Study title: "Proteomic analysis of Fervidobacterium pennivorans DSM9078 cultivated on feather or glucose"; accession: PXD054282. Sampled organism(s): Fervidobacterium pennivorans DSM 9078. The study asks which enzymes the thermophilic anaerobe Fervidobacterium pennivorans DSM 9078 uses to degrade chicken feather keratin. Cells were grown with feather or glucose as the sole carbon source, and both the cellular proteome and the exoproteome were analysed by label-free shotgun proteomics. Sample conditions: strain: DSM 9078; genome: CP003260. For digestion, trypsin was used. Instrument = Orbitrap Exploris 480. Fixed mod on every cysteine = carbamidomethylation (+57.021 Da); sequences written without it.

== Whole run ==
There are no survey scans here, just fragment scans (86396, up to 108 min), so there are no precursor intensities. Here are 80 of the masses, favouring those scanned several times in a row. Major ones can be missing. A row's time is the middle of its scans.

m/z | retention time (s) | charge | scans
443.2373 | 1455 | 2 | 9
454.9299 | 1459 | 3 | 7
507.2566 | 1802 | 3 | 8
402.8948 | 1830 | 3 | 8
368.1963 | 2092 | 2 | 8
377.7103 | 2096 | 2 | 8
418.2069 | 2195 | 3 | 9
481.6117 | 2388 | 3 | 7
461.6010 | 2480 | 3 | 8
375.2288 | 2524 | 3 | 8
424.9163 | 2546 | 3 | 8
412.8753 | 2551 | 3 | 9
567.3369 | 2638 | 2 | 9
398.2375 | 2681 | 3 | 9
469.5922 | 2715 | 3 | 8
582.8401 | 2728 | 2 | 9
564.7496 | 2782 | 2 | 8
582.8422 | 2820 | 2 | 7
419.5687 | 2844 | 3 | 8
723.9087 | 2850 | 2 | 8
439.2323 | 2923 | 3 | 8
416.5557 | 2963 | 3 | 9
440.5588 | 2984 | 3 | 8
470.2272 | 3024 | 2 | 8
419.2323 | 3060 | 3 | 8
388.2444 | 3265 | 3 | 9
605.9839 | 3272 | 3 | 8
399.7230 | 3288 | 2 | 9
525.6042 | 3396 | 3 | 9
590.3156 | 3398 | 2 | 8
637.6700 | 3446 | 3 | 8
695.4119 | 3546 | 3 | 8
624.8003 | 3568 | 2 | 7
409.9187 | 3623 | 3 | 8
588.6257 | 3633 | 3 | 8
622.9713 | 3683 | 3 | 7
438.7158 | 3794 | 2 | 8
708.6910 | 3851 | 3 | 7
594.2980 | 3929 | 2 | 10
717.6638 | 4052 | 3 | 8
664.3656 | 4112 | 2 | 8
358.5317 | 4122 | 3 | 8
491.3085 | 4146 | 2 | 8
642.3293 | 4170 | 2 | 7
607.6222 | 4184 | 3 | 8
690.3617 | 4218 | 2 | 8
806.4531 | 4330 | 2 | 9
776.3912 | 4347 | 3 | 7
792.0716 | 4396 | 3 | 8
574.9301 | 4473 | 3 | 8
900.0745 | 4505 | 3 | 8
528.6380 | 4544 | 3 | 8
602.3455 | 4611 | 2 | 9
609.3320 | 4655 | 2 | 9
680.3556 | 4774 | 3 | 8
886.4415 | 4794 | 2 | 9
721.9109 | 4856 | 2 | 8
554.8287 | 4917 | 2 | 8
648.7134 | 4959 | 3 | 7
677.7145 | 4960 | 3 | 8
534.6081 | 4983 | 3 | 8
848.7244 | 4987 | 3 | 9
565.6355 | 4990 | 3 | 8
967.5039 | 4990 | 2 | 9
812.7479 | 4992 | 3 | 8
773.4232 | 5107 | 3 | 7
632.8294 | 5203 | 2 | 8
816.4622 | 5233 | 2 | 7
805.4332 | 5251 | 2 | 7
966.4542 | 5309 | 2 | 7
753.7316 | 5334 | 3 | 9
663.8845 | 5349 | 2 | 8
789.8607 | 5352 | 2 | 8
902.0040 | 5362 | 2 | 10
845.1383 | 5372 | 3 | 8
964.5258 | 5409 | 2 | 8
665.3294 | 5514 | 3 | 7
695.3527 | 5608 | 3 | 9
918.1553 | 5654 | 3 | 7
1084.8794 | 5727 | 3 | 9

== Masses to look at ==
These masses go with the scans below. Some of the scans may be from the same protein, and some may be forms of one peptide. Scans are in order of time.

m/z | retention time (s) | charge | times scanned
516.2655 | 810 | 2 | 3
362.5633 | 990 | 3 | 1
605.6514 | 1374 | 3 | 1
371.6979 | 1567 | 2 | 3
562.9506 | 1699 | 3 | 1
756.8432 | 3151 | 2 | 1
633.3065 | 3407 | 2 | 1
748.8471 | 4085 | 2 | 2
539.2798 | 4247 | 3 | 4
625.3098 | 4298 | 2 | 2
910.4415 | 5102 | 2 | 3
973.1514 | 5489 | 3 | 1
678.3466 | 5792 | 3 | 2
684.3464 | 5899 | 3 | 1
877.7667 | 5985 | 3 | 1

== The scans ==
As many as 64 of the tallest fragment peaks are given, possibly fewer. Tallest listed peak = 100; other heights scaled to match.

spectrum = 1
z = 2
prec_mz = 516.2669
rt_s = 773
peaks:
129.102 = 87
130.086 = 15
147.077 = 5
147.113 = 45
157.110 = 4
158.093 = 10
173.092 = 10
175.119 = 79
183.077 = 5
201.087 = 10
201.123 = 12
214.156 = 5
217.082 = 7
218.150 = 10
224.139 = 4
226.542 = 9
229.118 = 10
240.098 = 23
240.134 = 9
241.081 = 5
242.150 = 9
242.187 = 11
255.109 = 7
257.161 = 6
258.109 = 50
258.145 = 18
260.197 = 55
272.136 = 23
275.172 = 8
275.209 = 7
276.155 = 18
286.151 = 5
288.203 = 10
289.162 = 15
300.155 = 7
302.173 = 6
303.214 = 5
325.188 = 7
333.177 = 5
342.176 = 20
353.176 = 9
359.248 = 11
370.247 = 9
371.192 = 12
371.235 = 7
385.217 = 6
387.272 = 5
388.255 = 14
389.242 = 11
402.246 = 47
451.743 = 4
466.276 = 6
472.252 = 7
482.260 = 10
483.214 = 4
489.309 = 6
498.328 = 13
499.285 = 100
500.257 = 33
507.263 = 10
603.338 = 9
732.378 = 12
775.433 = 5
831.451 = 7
Top candidate: EAVEHYRK
Match probability: 0.90
Fragment annotation:
mz,ion
147.113,y1 +K
303.214,y2 +R
466.276,y3 +Y
603.338,y4 +H
302.173,y4++
732.378,y5 +E
831.451,y6 +V
451.743,y7++ +A
201.087,b2 +EA
300.155,b3 +V
129.102,y1-H2O
130.086,y1-NH3
183.077,b2-H2O
173.092,a2
507.263,parent-H2O++

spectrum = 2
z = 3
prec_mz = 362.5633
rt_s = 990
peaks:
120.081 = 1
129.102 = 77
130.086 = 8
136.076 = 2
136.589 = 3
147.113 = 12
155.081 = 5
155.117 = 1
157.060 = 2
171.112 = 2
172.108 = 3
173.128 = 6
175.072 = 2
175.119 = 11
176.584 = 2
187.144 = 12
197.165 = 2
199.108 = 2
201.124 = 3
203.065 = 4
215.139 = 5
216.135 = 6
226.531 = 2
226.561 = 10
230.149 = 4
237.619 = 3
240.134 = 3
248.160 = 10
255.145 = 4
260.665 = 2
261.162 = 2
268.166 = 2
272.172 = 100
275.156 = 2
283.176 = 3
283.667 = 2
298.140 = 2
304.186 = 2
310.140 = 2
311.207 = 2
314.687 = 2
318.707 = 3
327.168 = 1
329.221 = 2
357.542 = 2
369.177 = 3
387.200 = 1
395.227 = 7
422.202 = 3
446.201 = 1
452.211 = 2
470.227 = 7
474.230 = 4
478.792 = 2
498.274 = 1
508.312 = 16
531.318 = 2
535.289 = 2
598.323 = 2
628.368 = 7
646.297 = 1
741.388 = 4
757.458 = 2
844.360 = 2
Top candidate: not identified

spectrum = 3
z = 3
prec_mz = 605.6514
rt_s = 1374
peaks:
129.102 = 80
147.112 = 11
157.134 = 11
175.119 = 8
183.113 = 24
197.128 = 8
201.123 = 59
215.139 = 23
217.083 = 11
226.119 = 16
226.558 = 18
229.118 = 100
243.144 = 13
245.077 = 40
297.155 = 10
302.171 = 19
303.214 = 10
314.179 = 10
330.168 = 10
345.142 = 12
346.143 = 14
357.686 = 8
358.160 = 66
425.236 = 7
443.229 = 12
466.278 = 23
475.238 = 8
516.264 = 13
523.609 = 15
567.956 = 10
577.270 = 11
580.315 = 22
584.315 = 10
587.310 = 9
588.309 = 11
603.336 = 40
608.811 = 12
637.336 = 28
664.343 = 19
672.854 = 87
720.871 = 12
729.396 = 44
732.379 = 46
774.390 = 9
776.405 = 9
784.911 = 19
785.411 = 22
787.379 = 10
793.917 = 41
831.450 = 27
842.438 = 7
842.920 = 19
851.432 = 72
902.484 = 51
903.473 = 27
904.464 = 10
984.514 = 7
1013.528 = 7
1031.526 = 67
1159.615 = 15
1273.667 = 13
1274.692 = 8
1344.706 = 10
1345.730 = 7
Compared with scan 1, the neutral mass is about 783.41 Da heavier. Recurring here: scan 1's y1, y2, y3, y4, y4++, y5 and y6.
Top candidate: LDEIANKEAVEHYRK
Match probability: 0.99
Fragment annotation:
mz,ion
147.112,y1 +K
303.214,y2 +R
466.278,y3 +Y
603.336,y4 +H
302.171,y4++
732.379,y5 +E
831.450,y6 +V
902.484,y7 +A
1031.526,y8 +E
516.264,y8++
1159.615,y9 +K
580.315,y9++
1273.667,y10 +N
637.336,y10++
1344.706,y11 +A
672.854,y11++
729.396,y12++ +I
793.917,y13++ +E
851.432,y14++ +D
567.956,y14+++
229.118,b2 +LD
358.160,b3 +E
129.102,y1-H2O
357.686,y5-H2O++
443.229,y7-NH3++
664.343,y11-NH3++
784.911,y13-H2O++
785.411,y13-NH3++
842.920,y14-NH3++
201.123,a2
330.168,a3
217.083,int. DE-CO
243.144,int. NK
245.077,int. DE

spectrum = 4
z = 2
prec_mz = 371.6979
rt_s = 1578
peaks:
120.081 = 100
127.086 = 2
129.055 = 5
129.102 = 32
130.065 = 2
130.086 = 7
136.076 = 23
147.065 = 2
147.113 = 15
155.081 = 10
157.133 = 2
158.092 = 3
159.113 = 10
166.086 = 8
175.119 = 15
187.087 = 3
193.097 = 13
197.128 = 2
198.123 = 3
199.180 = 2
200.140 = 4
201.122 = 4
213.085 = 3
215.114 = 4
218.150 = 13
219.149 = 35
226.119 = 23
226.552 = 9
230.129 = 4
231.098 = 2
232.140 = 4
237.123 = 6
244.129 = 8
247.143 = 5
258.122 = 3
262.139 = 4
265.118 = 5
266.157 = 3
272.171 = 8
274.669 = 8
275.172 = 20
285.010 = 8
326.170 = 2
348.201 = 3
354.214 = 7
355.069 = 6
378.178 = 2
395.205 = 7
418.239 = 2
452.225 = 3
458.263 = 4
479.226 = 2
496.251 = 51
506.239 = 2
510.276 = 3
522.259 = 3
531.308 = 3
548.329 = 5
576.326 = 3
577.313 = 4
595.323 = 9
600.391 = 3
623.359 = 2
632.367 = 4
Top candidate: unassigned

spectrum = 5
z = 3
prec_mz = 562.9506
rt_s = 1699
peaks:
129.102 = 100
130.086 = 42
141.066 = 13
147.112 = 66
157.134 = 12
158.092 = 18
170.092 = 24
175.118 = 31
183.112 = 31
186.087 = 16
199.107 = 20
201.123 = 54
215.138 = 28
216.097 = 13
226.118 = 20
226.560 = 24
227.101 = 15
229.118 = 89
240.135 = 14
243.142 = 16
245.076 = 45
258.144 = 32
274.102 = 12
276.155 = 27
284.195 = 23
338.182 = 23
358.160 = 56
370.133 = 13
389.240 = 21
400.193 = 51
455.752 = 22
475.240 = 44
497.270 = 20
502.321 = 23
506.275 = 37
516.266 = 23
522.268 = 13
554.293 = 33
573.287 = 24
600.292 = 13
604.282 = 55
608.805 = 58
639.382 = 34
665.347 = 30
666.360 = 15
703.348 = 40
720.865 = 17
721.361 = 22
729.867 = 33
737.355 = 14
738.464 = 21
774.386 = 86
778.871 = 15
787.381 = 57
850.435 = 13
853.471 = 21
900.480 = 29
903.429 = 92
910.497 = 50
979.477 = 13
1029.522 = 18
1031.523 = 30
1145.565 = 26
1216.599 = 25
Relative to scan 3, the neutral mass is about 128.10 Da lighter. Recurring here: that scan's b2 and b3. Moved by the same mass: scan 3's y3 to 338.182 (y2 here), y4 to 475.240 (y3 here), y5 to 604.282 (y4 here), y6 to 703.348 (y5 here), y7 to 774.386 (y6 here).
Top candidate: LDEIANKEAVEHYR
Match probability: 0.99
Fragment annotation:
mz,ion
175.118,y1 +R
338.182,y2 +Y
475.240,y3 +H
604.282,y4 +E
703.348,y5 +V
774.386,y6 +A
903.429,y7 +E
1031.523,y8 +K
516.266,y8++
1145.565,y9 +N
573.287,y9++
1216.599,y10 +A
608.805,y10++
665.347,y11++ +I
729.867,y12++ +E
787.381,y13++ +D
229.118,b2 +LD
358.160,b3 +E
158.092,y1-NH3
600.292,y10-NH3++
720.865,y12-H2O++
721.361,y12-NH3++
778.871,y13-NH3++
201.123,a2
186.087,int. AN
240.135,int. KE-H2O
243.142,int. NK
245.076,int. DE
258.144,int. KE

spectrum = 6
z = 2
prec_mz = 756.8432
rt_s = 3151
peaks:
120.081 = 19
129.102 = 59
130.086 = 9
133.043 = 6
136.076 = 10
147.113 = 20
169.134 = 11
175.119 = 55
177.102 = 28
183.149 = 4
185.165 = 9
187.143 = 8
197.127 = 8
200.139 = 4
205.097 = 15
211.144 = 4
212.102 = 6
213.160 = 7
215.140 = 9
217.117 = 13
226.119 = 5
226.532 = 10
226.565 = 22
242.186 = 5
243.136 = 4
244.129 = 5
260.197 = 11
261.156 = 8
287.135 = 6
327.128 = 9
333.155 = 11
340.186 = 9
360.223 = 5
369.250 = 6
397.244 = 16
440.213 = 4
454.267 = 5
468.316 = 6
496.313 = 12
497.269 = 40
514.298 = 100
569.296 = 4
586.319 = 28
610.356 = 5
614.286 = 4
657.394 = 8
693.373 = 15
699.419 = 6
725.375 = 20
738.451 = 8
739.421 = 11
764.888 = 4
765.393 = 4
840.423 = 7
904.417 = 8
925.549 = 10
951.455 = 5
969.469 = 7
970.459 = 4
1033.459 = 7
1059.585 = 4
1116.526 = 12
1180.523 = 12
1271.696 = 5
Top candidate: GFQFEM[+15.9949]GNPNDIK
Match probability: 0.99
Fragment annotation:
mz,ion
147.113,y1 +K
260.197,y2 +I
586.319,y5 +PND
904.417,y8 +M[+15.9949]GN
1033.459,y9 +E
1180.523,y10 +F
205.097,b2 +GF
333.155,b3 +Q
129.102,y1-H2O
130.086,y1-NH3
242.186,y2-H2O
569.296,y5-NH3
840.423,y8-CH4SO
1116.526,y10-CH4SO
177.102,a2
327.128,int. PND
440.213,int. PNDI
120.081,imm(F)

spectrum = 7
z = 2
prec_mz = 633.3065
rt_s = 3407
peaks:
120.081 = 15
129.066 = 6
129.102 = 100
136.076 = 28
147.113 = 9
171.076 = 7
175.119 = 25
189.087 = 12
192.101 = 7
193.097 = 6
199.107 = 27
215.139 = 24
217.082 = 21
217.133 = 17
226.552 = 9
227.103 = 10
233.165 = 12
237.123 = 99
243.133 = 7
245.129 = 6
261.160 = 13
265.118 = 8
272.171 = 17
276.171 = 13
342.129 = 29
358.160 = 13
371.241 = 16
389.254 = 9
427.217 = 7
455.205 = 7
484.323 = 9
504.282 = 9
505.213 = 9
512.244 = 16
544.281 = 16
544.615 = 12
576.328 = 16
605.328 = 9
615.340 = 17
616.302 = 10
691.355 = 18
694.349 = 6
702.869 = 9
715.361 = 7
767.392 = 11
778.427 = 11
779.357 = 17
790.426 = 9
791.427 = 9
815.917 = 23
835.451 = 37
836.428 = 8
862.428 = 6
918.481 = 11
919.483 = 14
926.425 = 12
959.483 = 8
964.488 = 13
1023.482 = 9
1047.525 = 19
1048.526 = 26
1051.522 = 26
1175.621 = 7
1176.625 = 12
Top candidate: EIPFGEGM[+15.9949]LEK
Match probability: 0.90
Fragment annotation:
mz,ion
147.113,y1 +K
779.357,y7
926.425,y8 +F
1023.482,y9 +P
512.244,y9++
243.133,b2 +EI
544.281,b5 +PFG
129.102,y1-H2O
715.361,y7-CH4SO
862.428,y8-CH4SO
455.205,y8-NH3++
959.483,y9-CH4SO
215.139,a2
120.081,imm(F)
Another precursor seems to contribute: TDSEGYMLVPR, 2+, precursor 634.30. Ions: y1 175.119, b2 217.082, y2 272.171, y3 371.241, y4 484.323, y6 778.427, y7 835.451, y8 964.488, y9 1051.522

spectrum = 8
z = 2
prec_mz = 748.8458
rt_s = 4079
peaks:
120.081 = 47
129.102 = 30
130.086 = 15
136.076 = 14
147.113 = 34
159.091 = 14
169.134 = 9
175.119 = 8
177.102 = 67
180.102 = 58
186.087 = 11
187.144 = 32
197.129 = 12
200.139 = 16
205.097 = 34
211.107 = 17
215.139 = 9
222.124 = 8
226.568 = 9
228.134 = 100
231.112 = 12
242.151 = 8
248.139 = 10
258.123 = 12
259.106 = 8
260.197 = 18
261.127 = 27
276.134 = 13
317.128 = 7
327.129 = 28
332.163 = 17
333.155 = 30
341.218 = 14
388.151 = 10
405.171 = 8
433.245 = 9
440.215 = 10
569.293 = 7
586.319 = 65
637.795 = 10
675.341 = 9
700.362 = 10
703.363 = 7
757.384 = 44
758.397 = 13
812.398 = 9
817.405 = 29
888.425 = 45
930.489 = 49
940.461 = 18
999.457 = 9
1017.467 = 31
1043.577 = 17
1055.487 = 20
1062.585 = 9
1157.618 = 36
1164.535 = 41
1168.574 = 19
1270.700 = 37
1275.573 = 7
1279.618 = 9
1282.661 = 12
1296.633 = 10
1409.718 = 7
Against scan 6, this peptide measures about 15.99 Da lighter. Recurring here: that scan's b2, b3, y1, y2 and y5. Shifted by that mass: that scan's y8 to 888.425, y9 to 1017.467, y10 to 1164.535.
Top candidate: GFQFEMGNPNDIK
Match probability: 0.99
Fragment annotation:
mz,ion
147.113,y1 +K
260.197,y2 +I
586.319,y5 +PND
700.362,y6 +N
757.384,y7 +G
888.425,y8 +M
1017.467,y9 +E
1164.535,y10 +F
205.097,b2 +GF
333.155,b3 +Q
129.102,y1-H2O
130.086,y1-NH3
569.293,y5-NH3
999.457,y9-H2O
1275.573,y11-NH3
637.795,y11-H2O++
177.102,a2
327.129,int. PND
440.215,int. PNDI
120.081,imm(F)

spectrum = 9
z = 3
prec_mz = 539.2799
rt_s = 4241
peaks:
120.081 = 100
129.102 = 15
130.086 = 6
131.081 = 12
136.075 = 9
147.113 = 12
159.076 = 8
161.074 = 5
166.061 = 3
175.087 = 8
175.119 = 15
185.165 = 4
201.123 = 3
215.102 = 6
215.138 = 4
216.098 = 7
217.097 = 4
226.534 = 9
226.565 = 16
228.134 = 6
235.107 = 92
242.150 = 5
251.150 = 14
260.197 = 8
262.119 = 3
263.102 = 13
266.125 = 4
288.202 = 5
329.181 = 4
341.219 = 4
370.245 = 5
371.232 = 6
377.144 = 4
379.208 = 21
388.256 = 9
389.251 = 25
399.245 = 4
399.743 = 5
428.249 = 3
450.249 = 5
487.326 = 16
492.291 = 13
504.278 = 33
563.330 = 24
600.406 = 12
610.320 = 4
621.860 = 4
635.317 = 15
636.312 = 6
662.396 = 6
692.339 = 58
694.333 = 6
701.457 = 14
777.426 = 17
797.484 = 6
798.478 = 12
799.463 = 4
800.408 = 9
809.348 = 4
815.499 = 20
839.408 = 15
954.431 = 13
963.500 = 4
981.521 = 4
Top candidate: IHQLAVDFGMDTLR
Match probability: 0.99
Fragment annotation:
mz,ion
175.119,y1 +R
288.202,y2 +L
389.251,y3 +T
504.278,y4 +D
635.317,y5 +M
692.339,y6 +G
839.408,y7 +F
954.431,y8 +D
251.150,b2 +IH
379.208,b3 +Q
492.291,b4 +L
563.330,b5 +A
662.396,b6 +V
777.426,b7 +D
981.521,b9 +FG
963.500,b9-H2O
215.102,int. VD
215.138,int. TL
242.150,int. QL
266.125,int. HQ
450.249,int. HQLA
120.081,imm(F)
Another precursor seems to contribute: DFNTLVQIK, 2+, precursor 539.30. Ions: y1 147.113, y2 260.197, b2 263.102, b3 377.144, y3 388.256, y4 487.326, y5 600.406, y6 701.457, y7 815.499

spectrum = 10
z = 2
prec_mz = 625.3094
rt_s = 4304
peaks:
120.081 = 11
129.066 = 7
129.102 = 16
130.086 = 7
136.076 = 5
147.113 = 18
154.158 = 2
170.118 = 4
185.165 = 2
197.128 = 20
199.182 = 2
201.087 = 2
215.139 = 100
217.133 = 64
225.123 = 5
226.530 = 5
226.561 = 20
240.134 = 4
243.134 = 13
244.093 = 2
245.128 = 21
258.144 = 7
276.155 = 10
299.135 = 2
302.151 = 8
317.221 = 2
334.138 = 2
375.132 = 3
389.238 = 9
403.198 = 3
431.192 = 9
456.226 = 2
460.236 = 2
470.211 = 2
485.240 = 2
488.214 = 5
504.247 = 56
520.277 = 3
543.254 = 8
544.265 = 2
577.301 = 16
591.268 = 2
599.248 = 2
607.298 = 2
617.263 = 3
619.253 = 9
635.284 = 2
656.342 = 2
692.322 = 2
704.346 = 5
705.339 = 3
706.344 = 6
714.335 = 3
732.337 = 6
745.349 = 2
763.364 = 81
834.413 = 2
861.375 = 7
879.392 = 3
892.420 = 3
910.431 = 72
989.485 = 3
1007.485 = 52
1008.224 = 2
Against scan 7, this peptide measures about 15.99 Da lighter. Shared peaks include scan 7's b2 and y1. Moved by the same mass, divided by the ion's charge: that scan's y7 to 763.364, y8 to 910.431, y9 to 1007.485, y9++ to 504.247.
Top candidate: EIPFGEGMLEK
Match probability: 0.99
Fragment annotation:
mz,ion
147.113,y1 +K
276.155,y2 +E
389.238,y3 +L
520.277,y4 +M
577.301,y5 +G
706.344,y6 +E
763.364,y7 +G
910.431,y8 +F
1007.485,y9 +P
504.247,y9++
243.134,b2 +EI
861.375,b8
129.102,y1-H2O
130.086,y1-NH3
258.144,y2-H2O
745.349,y7-H2O
892.420,y8-H2O
225.123,b2-H2O
215.139,a2
217.133,int. PF-CO
244.093,int. GEG
245.128,int. PF
302.151,int. PFG
334.138,int. FGE
375.132,int. GEGM
431.192,int. PFGE
488.214,int. PFGEG
619.253,int. PFGEGM
120.081,imm(F)

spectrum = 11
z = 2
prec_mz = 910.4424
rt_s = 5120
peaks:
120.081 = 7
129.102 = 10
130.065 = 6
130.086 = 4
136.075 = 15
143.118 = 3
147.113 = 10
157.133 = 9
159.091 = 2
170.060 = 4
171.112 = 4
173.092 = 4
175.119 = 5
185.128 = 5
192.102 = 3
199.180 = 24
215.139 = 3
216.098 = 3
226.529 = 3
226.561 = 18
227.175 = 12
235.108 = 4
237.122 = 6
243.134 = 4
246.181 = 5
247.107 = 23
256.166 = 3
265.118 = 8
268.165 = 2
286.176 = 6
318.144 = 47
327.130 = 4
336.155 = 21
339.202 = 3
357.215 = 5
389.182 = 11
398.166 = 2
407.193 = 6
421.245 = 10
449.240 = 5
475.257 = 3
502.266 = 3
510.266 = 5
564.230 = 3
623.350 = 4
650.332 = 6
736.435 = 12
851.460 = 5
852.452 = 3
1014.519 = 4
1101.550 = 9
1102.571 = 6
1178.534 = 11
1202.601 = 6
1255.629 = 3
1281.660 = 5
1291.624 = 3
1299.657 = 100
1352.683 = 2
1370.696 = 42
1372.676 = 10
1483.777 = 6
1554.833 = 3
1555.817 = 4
Top candidate: GIVSGDLPENGAWYWR
Match probability: 0.50
Fragment annotation:
mz,ion
175.119,y1 +R
1178.534,y9
1291.624,y10 +L
171.112,b2 +GI
357.215,b4 +VS
339.202,b4-H2O
143.118,a2
136.075,imm(Y)
159.091,imm(W)

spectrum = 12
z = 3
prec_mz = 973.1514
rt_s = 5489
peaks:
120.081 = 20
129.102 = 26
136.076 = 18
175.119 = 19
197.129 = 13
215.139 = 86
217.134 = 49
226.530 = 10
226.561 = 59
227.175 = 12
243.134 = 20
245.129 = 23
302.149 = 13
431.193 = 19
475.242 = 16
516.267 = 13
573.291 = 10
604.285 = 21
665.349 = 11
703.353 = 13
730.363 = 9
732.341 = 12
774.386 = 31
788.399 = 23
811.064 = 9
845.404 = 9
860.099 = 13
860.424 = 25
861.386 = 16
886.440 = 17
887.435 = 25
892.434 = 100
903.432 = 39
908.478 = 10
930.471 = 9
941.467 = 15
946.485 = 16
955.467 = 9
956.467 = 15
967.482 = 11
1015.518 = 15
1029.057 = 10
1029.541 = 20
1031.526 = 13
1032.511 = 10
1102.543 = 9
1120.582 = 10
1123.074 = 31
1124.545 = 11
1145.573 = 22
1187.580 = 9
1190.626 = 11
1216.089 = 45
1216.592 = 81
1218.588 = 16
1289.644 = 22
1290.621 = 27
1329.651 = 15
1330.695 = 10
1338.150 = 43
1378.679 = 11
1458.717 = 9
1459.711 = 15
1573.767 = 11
Compared with scan 5, the neutral mass is about 1230.60 Da heavier. The peaks in common include that scan's y6, y7, y8, y8++, y9, y9++, y10 and y11++. Shifted by that mass: that scan's b2 to 1459.711 (b13 here).
Top candidate: EIPFGEGMLEKLDEIANKEAVEHYR
Match probability: 0.99
Fragment annotation:
mz,ion
175.119,y1 +R
475.242,y3 +HY
604.285,y4 +E
703.353,y5 +V
774.386,y6 +A
903.432,y7 +E
1031.526,y8 +K
516.267,y8++
1145.573,y9 +N
573.291,y9++
1216.592,y10 +A
665.349,y11++ +I
1458.717,y12 +E
1573.767,y13 +D
1123.074,y19++
1187.580,y20++ +E
1216.089,y21++ +G
1289.644,y22++ +F
1338.150,y23++ +P
243.134,b2 +EI
861.386,b8
1459.711,b13
730.363,b13++
1290.621,b23++
1329.651,y23-NH3++
956.467,b9-H2O
215.139,a2
967.482,parent-NH3+++
217.134,int. PF-CO
245.129,int. PF
302.149,int. PFG
431.193,int. PFGE
120.081,imm(F)
136.076,imm(Y)

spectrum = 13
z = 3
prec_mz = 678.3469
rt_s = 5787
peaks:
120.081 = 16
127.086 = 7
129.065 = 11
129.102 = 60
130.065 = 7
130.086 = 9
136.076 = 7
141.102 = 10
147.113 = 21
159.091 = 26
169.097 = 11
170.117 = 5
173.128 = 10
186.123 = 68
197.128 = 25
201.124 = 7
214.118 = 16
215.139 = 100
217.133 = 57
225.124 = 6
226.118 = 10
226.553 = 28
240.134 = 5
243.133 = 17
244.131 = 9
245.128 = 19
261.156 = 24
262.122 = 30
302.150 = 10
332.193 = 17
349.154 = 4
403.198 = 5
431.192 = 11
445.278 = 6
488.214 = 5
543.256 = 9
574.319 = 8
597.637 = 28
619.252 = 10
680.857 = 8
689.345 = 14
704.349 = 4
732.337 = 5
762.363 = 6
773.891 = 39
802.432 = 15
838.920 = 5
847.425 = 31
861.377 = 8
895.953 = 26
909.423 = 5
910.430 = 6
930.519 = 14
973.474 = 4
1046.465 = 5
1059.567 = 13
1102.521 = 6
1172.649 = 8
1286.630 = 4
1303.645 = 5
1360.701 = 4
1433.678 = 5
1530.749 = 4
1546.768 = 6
Against scan 10, the neutral mass is about 783.41 Da heavier. Shared peaks include that scan's b2, b8 and y1. Shifted by that mass, divided by the ion's charge: scan 10's y2 to 1059.567 (y9 here), y3 to 1172.649 (y10 here), y5 to 1360.701 (y12 here), y7 to 1546.768 (y14 here), y9++ to 895.953 (y16++ here).
Top candidate: EIPFGEGMLEKLDEIANK
Match probability: 0.99
Fragment annotation:
mz,ion
147.113,y1 +K
261.156,y2 +N
332.193,y3 +A
445.278,y4 +I
574.319,y5 +E
689.345,y6 +D
802.432,y7 +L
930.519,y8 +K
1059.567,y9 +E
1172.649,y10 +L
1360.701,y12 +GM
680.857,y12++
1546.768,y14 +GE
773.891,y14++
847.425,y15++ +F
895.953,y16++ +P
597.637,y16+++
243.133,b2 +EI
861.377,b8
129.102,y1-H2O
130.086,y1-NH3
244.131,y2-NH3
838.920,y15-NH3++
225.124,b2-H2O
215.139,a2
217.133,int. PF-CO
245.128,int. PF
302.150,int. PFG
431.192,int. PFGE
488.214,int. PFGEG
619.252,int. PFGEGM
120.081,imm(F)

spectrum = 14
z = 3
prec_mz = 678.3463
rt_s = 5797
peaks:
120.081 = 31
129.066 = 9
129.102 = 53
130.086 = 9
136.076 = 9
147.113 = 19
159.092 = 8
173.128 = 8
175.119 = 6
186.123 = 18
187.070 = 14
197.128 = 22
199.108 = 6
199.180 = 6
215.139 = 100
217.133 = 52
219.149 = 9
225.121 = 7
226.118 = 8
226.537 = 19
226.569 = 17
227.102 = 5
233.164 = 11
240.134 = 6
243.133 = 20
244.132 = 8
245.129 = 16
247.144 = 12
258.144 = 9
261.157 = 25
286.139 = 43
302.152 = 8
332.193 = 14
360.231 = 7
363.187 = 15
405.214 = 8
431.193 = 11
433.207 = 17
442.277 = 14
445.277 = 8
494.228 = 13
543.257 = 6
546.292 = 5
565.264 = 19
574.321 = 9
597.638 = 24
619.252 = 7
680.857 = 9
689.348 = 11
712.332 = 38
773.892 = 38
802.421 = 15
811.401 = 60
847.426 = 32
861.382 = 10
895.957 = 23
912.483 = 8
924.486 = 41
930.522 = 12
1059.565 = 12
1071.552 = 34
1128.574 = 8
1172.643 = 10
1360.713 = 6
The same precursor as scan 13 and at about the same time. Recurring here: scan 13's y9, y10, y12, y12++, y14++, y15++, y16++ and y16+++.
Top candidate: EIPFGEGMLEKLDEIANK
Match probability: 0.99
Fragment annotation:
mz,ion
147.113,y1 +K
261.157,y2 +N
332.193,y3 +A
445.277,y4 +I
574.321,y5 +E
689.348,y6 +D
802.421,y7 +L
930.522,y8 +K
1059.565,y9 +E
1172.643,y10 +L
1360.713,y12 +GM
680.857,y12++
773.892,y14++ +GE
847.426,y15++ +F
895.957,y16++ +P
597.638,y16+++
243.133,b2 +EI
861.382,b8
129.102,y1-H2O
130.086,y1-NH3
244.132,y2-NH3
225.121,b2-H2O
712.332,b7-H2O
215.139,a2
187.070,int. GE
217.133,int. PF-CO
240.134,int. EK-H2O
245.129,int. PF
258.144,int. EK
302.152,int. PFG
431.193,int. PFGE
619.252,int. PFGEGM
120.081,imm(F)

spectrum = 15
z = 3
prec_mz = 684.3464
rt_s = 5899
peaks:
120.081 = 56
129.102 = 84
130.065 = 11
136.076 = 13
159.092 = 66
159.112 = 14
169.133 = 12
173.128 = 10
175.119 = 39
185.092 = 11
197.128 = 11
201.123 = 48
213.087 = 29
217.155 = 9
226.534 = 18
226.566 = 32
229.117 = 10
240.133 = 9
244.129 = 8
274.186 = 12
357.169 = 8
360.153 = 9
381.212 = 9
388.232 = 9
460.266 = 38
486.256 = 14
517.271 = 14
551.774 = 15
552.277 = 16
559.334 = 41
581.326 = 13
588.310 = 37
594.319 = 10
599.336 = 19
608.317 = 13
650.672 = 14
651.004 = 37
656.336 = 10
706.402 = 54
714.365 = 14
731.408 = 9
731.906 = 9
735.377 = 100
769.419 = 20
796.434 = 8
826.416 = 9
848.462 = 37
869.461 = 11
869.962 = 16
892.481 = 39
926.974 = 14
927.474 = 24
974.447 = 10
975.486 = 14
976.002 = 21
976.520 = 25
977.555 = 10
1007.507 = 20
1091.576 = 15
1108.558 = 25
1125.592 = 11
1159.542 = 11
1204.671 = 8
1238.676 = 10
Top candidate: DIKELDTQTDWFVWVR
Match probability: 0.99
Fragment annotation:
mz,ion
175.119,y1 +R
274.186,y2 +V
460.266,y3 +W
559.334,y4 +V
706.402,y5 +F
892.481,y6 +W
1007.507,y7 +D
1108.558,y8 +T
229.117,b2 +DI
486.256,b4 +KE
599.336,b5 +L
714.365,b6 +D
1159.542,b10
581.326,b5-H2O
201.123,a2
120.081,imm(F)
159.092,imm(W)

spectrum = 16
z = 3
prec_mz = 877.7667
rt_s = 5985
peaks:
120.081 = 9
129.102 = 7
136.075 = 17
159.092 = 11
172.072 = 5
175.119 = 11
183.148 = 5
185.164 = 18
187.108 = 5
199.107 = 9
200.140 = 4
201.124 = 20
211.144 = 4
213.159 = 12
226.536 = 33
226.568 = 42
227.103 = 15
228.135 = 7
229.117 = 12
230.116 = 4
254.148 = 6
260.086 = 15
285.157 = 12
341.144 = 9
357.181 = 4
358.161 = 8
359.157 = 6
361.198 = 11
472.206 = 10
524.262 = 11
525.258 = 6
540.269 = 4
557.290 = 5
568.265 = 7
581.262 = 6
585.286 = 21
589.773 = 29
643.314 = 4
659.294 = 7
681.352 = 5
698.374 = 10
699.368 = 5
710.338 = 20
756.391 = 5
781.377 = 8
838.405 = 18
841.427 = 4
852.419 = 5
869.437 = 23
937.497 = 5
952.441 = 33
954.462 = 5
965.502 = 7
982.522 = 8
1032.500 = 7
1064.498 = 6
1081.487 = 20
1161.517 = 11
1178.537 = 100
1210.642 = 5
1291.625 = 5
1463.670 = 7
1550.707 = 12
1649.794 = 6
Top candidate: DLENLLNGIVSGDLPENGAWYWR
Match probability: 0.50
Other contenders: DIENLLNGIVSGDLPENGAWYWR (prob. 0.50)
Fragment annotation (best match):
mz,ion
175.119,y1 +R
361.198,y2 +W
524.262,y3 +Y
710.338,y4 +W
781.377,y5 +A
838.405,y6 +G
952.441,y7 +N
1081.487,y8 +E
1178.537,y9 +P
589.773,y9++
1291.625,y10 +L
1463.670,y12 +GD
1550.707,y13 +S
229.117,b2 +DL
358.161,b3 +E
472.206,b4 +N
585.286,b5 +L
698.374,b6 +L
869.437,b8 +NG
982.522,b9 +I
1161.517,y9-NH3
581.262,y9-NH3++
568.265,b5-NH3
681.352,b6-NH3
852.419,b8-NH3
965.502,b9-NH3
201.124,a2
557.290,a5
172.072,int. NG
183.148,int. LP-CO
185.164,int. IV-CO
187.108,int. VS
199.107,int. PE-CO
200.140,int. NL-CO
211.144,int. LP
213.159,int. IV
227.103,int. PE
228.135,int. NL
260.086,int. SGD
285.157,int. LNG
341.144,int. PEN
359.157,int. VSGD
136.075,imm(Y)
159.092,imm(W)

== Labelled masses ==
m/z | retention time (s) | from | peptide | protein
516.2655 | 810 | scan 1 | EAVEHYRK | Beta-glucosidase/6-phospho-beta-glucosidase/beta-galactosidase (H9UEF1)
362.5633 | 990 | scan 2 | unassigned | -
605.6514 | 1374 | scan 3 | LDEIANKEAVEHYRK | Beta-glucosidase/6-phospho-beta-glucosidase/beta-galactosidase (H9UEF1)
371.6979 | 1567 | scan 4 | unassigned | -
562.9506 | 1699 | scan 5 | LDEIANKEAVEHYR | Beta-glucosidase/6-phospho-beta-glucosidase/beta-galactosidase (H9UEF1)
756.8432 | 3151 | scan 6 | GFQFEM[+15.9949]GNPNDIK | Beta-glucosidase/6-phospho-beta-glucosidase/beta-galactosidase (H9UEF1)
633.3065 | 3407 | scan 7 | EIPFGEGM[+15.9949]LEK | Beta-glucosidase/6-phospho-beta-glucosidase/beta-galactosidase (H9UEF1)
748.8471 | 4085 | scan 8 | GFQFEMGNPNDIK | Beta-glucosidase/6-phospho-beta-glucosidase/beta-galactosidase (H9UEF1)
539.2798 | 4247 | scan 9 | IHQLAVDFGMDTLR | Beta-glucosidase/6-phospho-beta-glucosidase/beta-galactosidase (H9UEF1)
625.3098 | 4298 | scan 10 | EIPFGEGMLEK | Beta-glucosidase/6-phospho-beta-glucosidase/beta-galactosidase (H9UEF1)
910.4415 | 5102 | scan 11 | GIVSGDLPENGAWYWR (uncertain) | Beta-glucosidase/6-phospho-beta-glucosidase/beta-galactosidase (H9UEF1), if the peptide is right
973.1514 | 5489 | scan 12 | EIPFGEGMLEKLDEIANKEAVEHYR | Beta-glucosidase/6-phospho-beta-glucosidase/beta-galactosidase (H9UEF1)
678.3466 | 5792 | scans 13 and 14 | EIPFGEGMLEKLDEIANK | Beta-glucosidase/6-phospho-beta-glucosidase/beta-galactosidase (H9UEF1)
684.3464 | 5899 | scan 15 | DIKELDTQTDWFVWVR | Beta-glucosidase/6-phospho-beta-glucosidase/beta-galactosidase (H9UEF1)
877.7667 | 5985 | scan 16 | DLENLLNGIVSGDLPENGAWYWR (I or L uncertain) | Beta-glucosidase/6-phospho-beta-glucosidase/beta-galactosidase (H9UEF1)

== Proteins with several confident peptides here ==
- Scans 1, 3, 5, 6, 7, 8, 9, 10, 12, 13, 14, 15 and 16: 10 peptides of Beta-glucosidase/6-phospho-beta-glucosidase/beta-galactosidase (Ferpe_1843, H9UEF1). These scans cover residues 14-62, 67-80 and 95-120 of its 465 residues. Scan 11 may belong here too.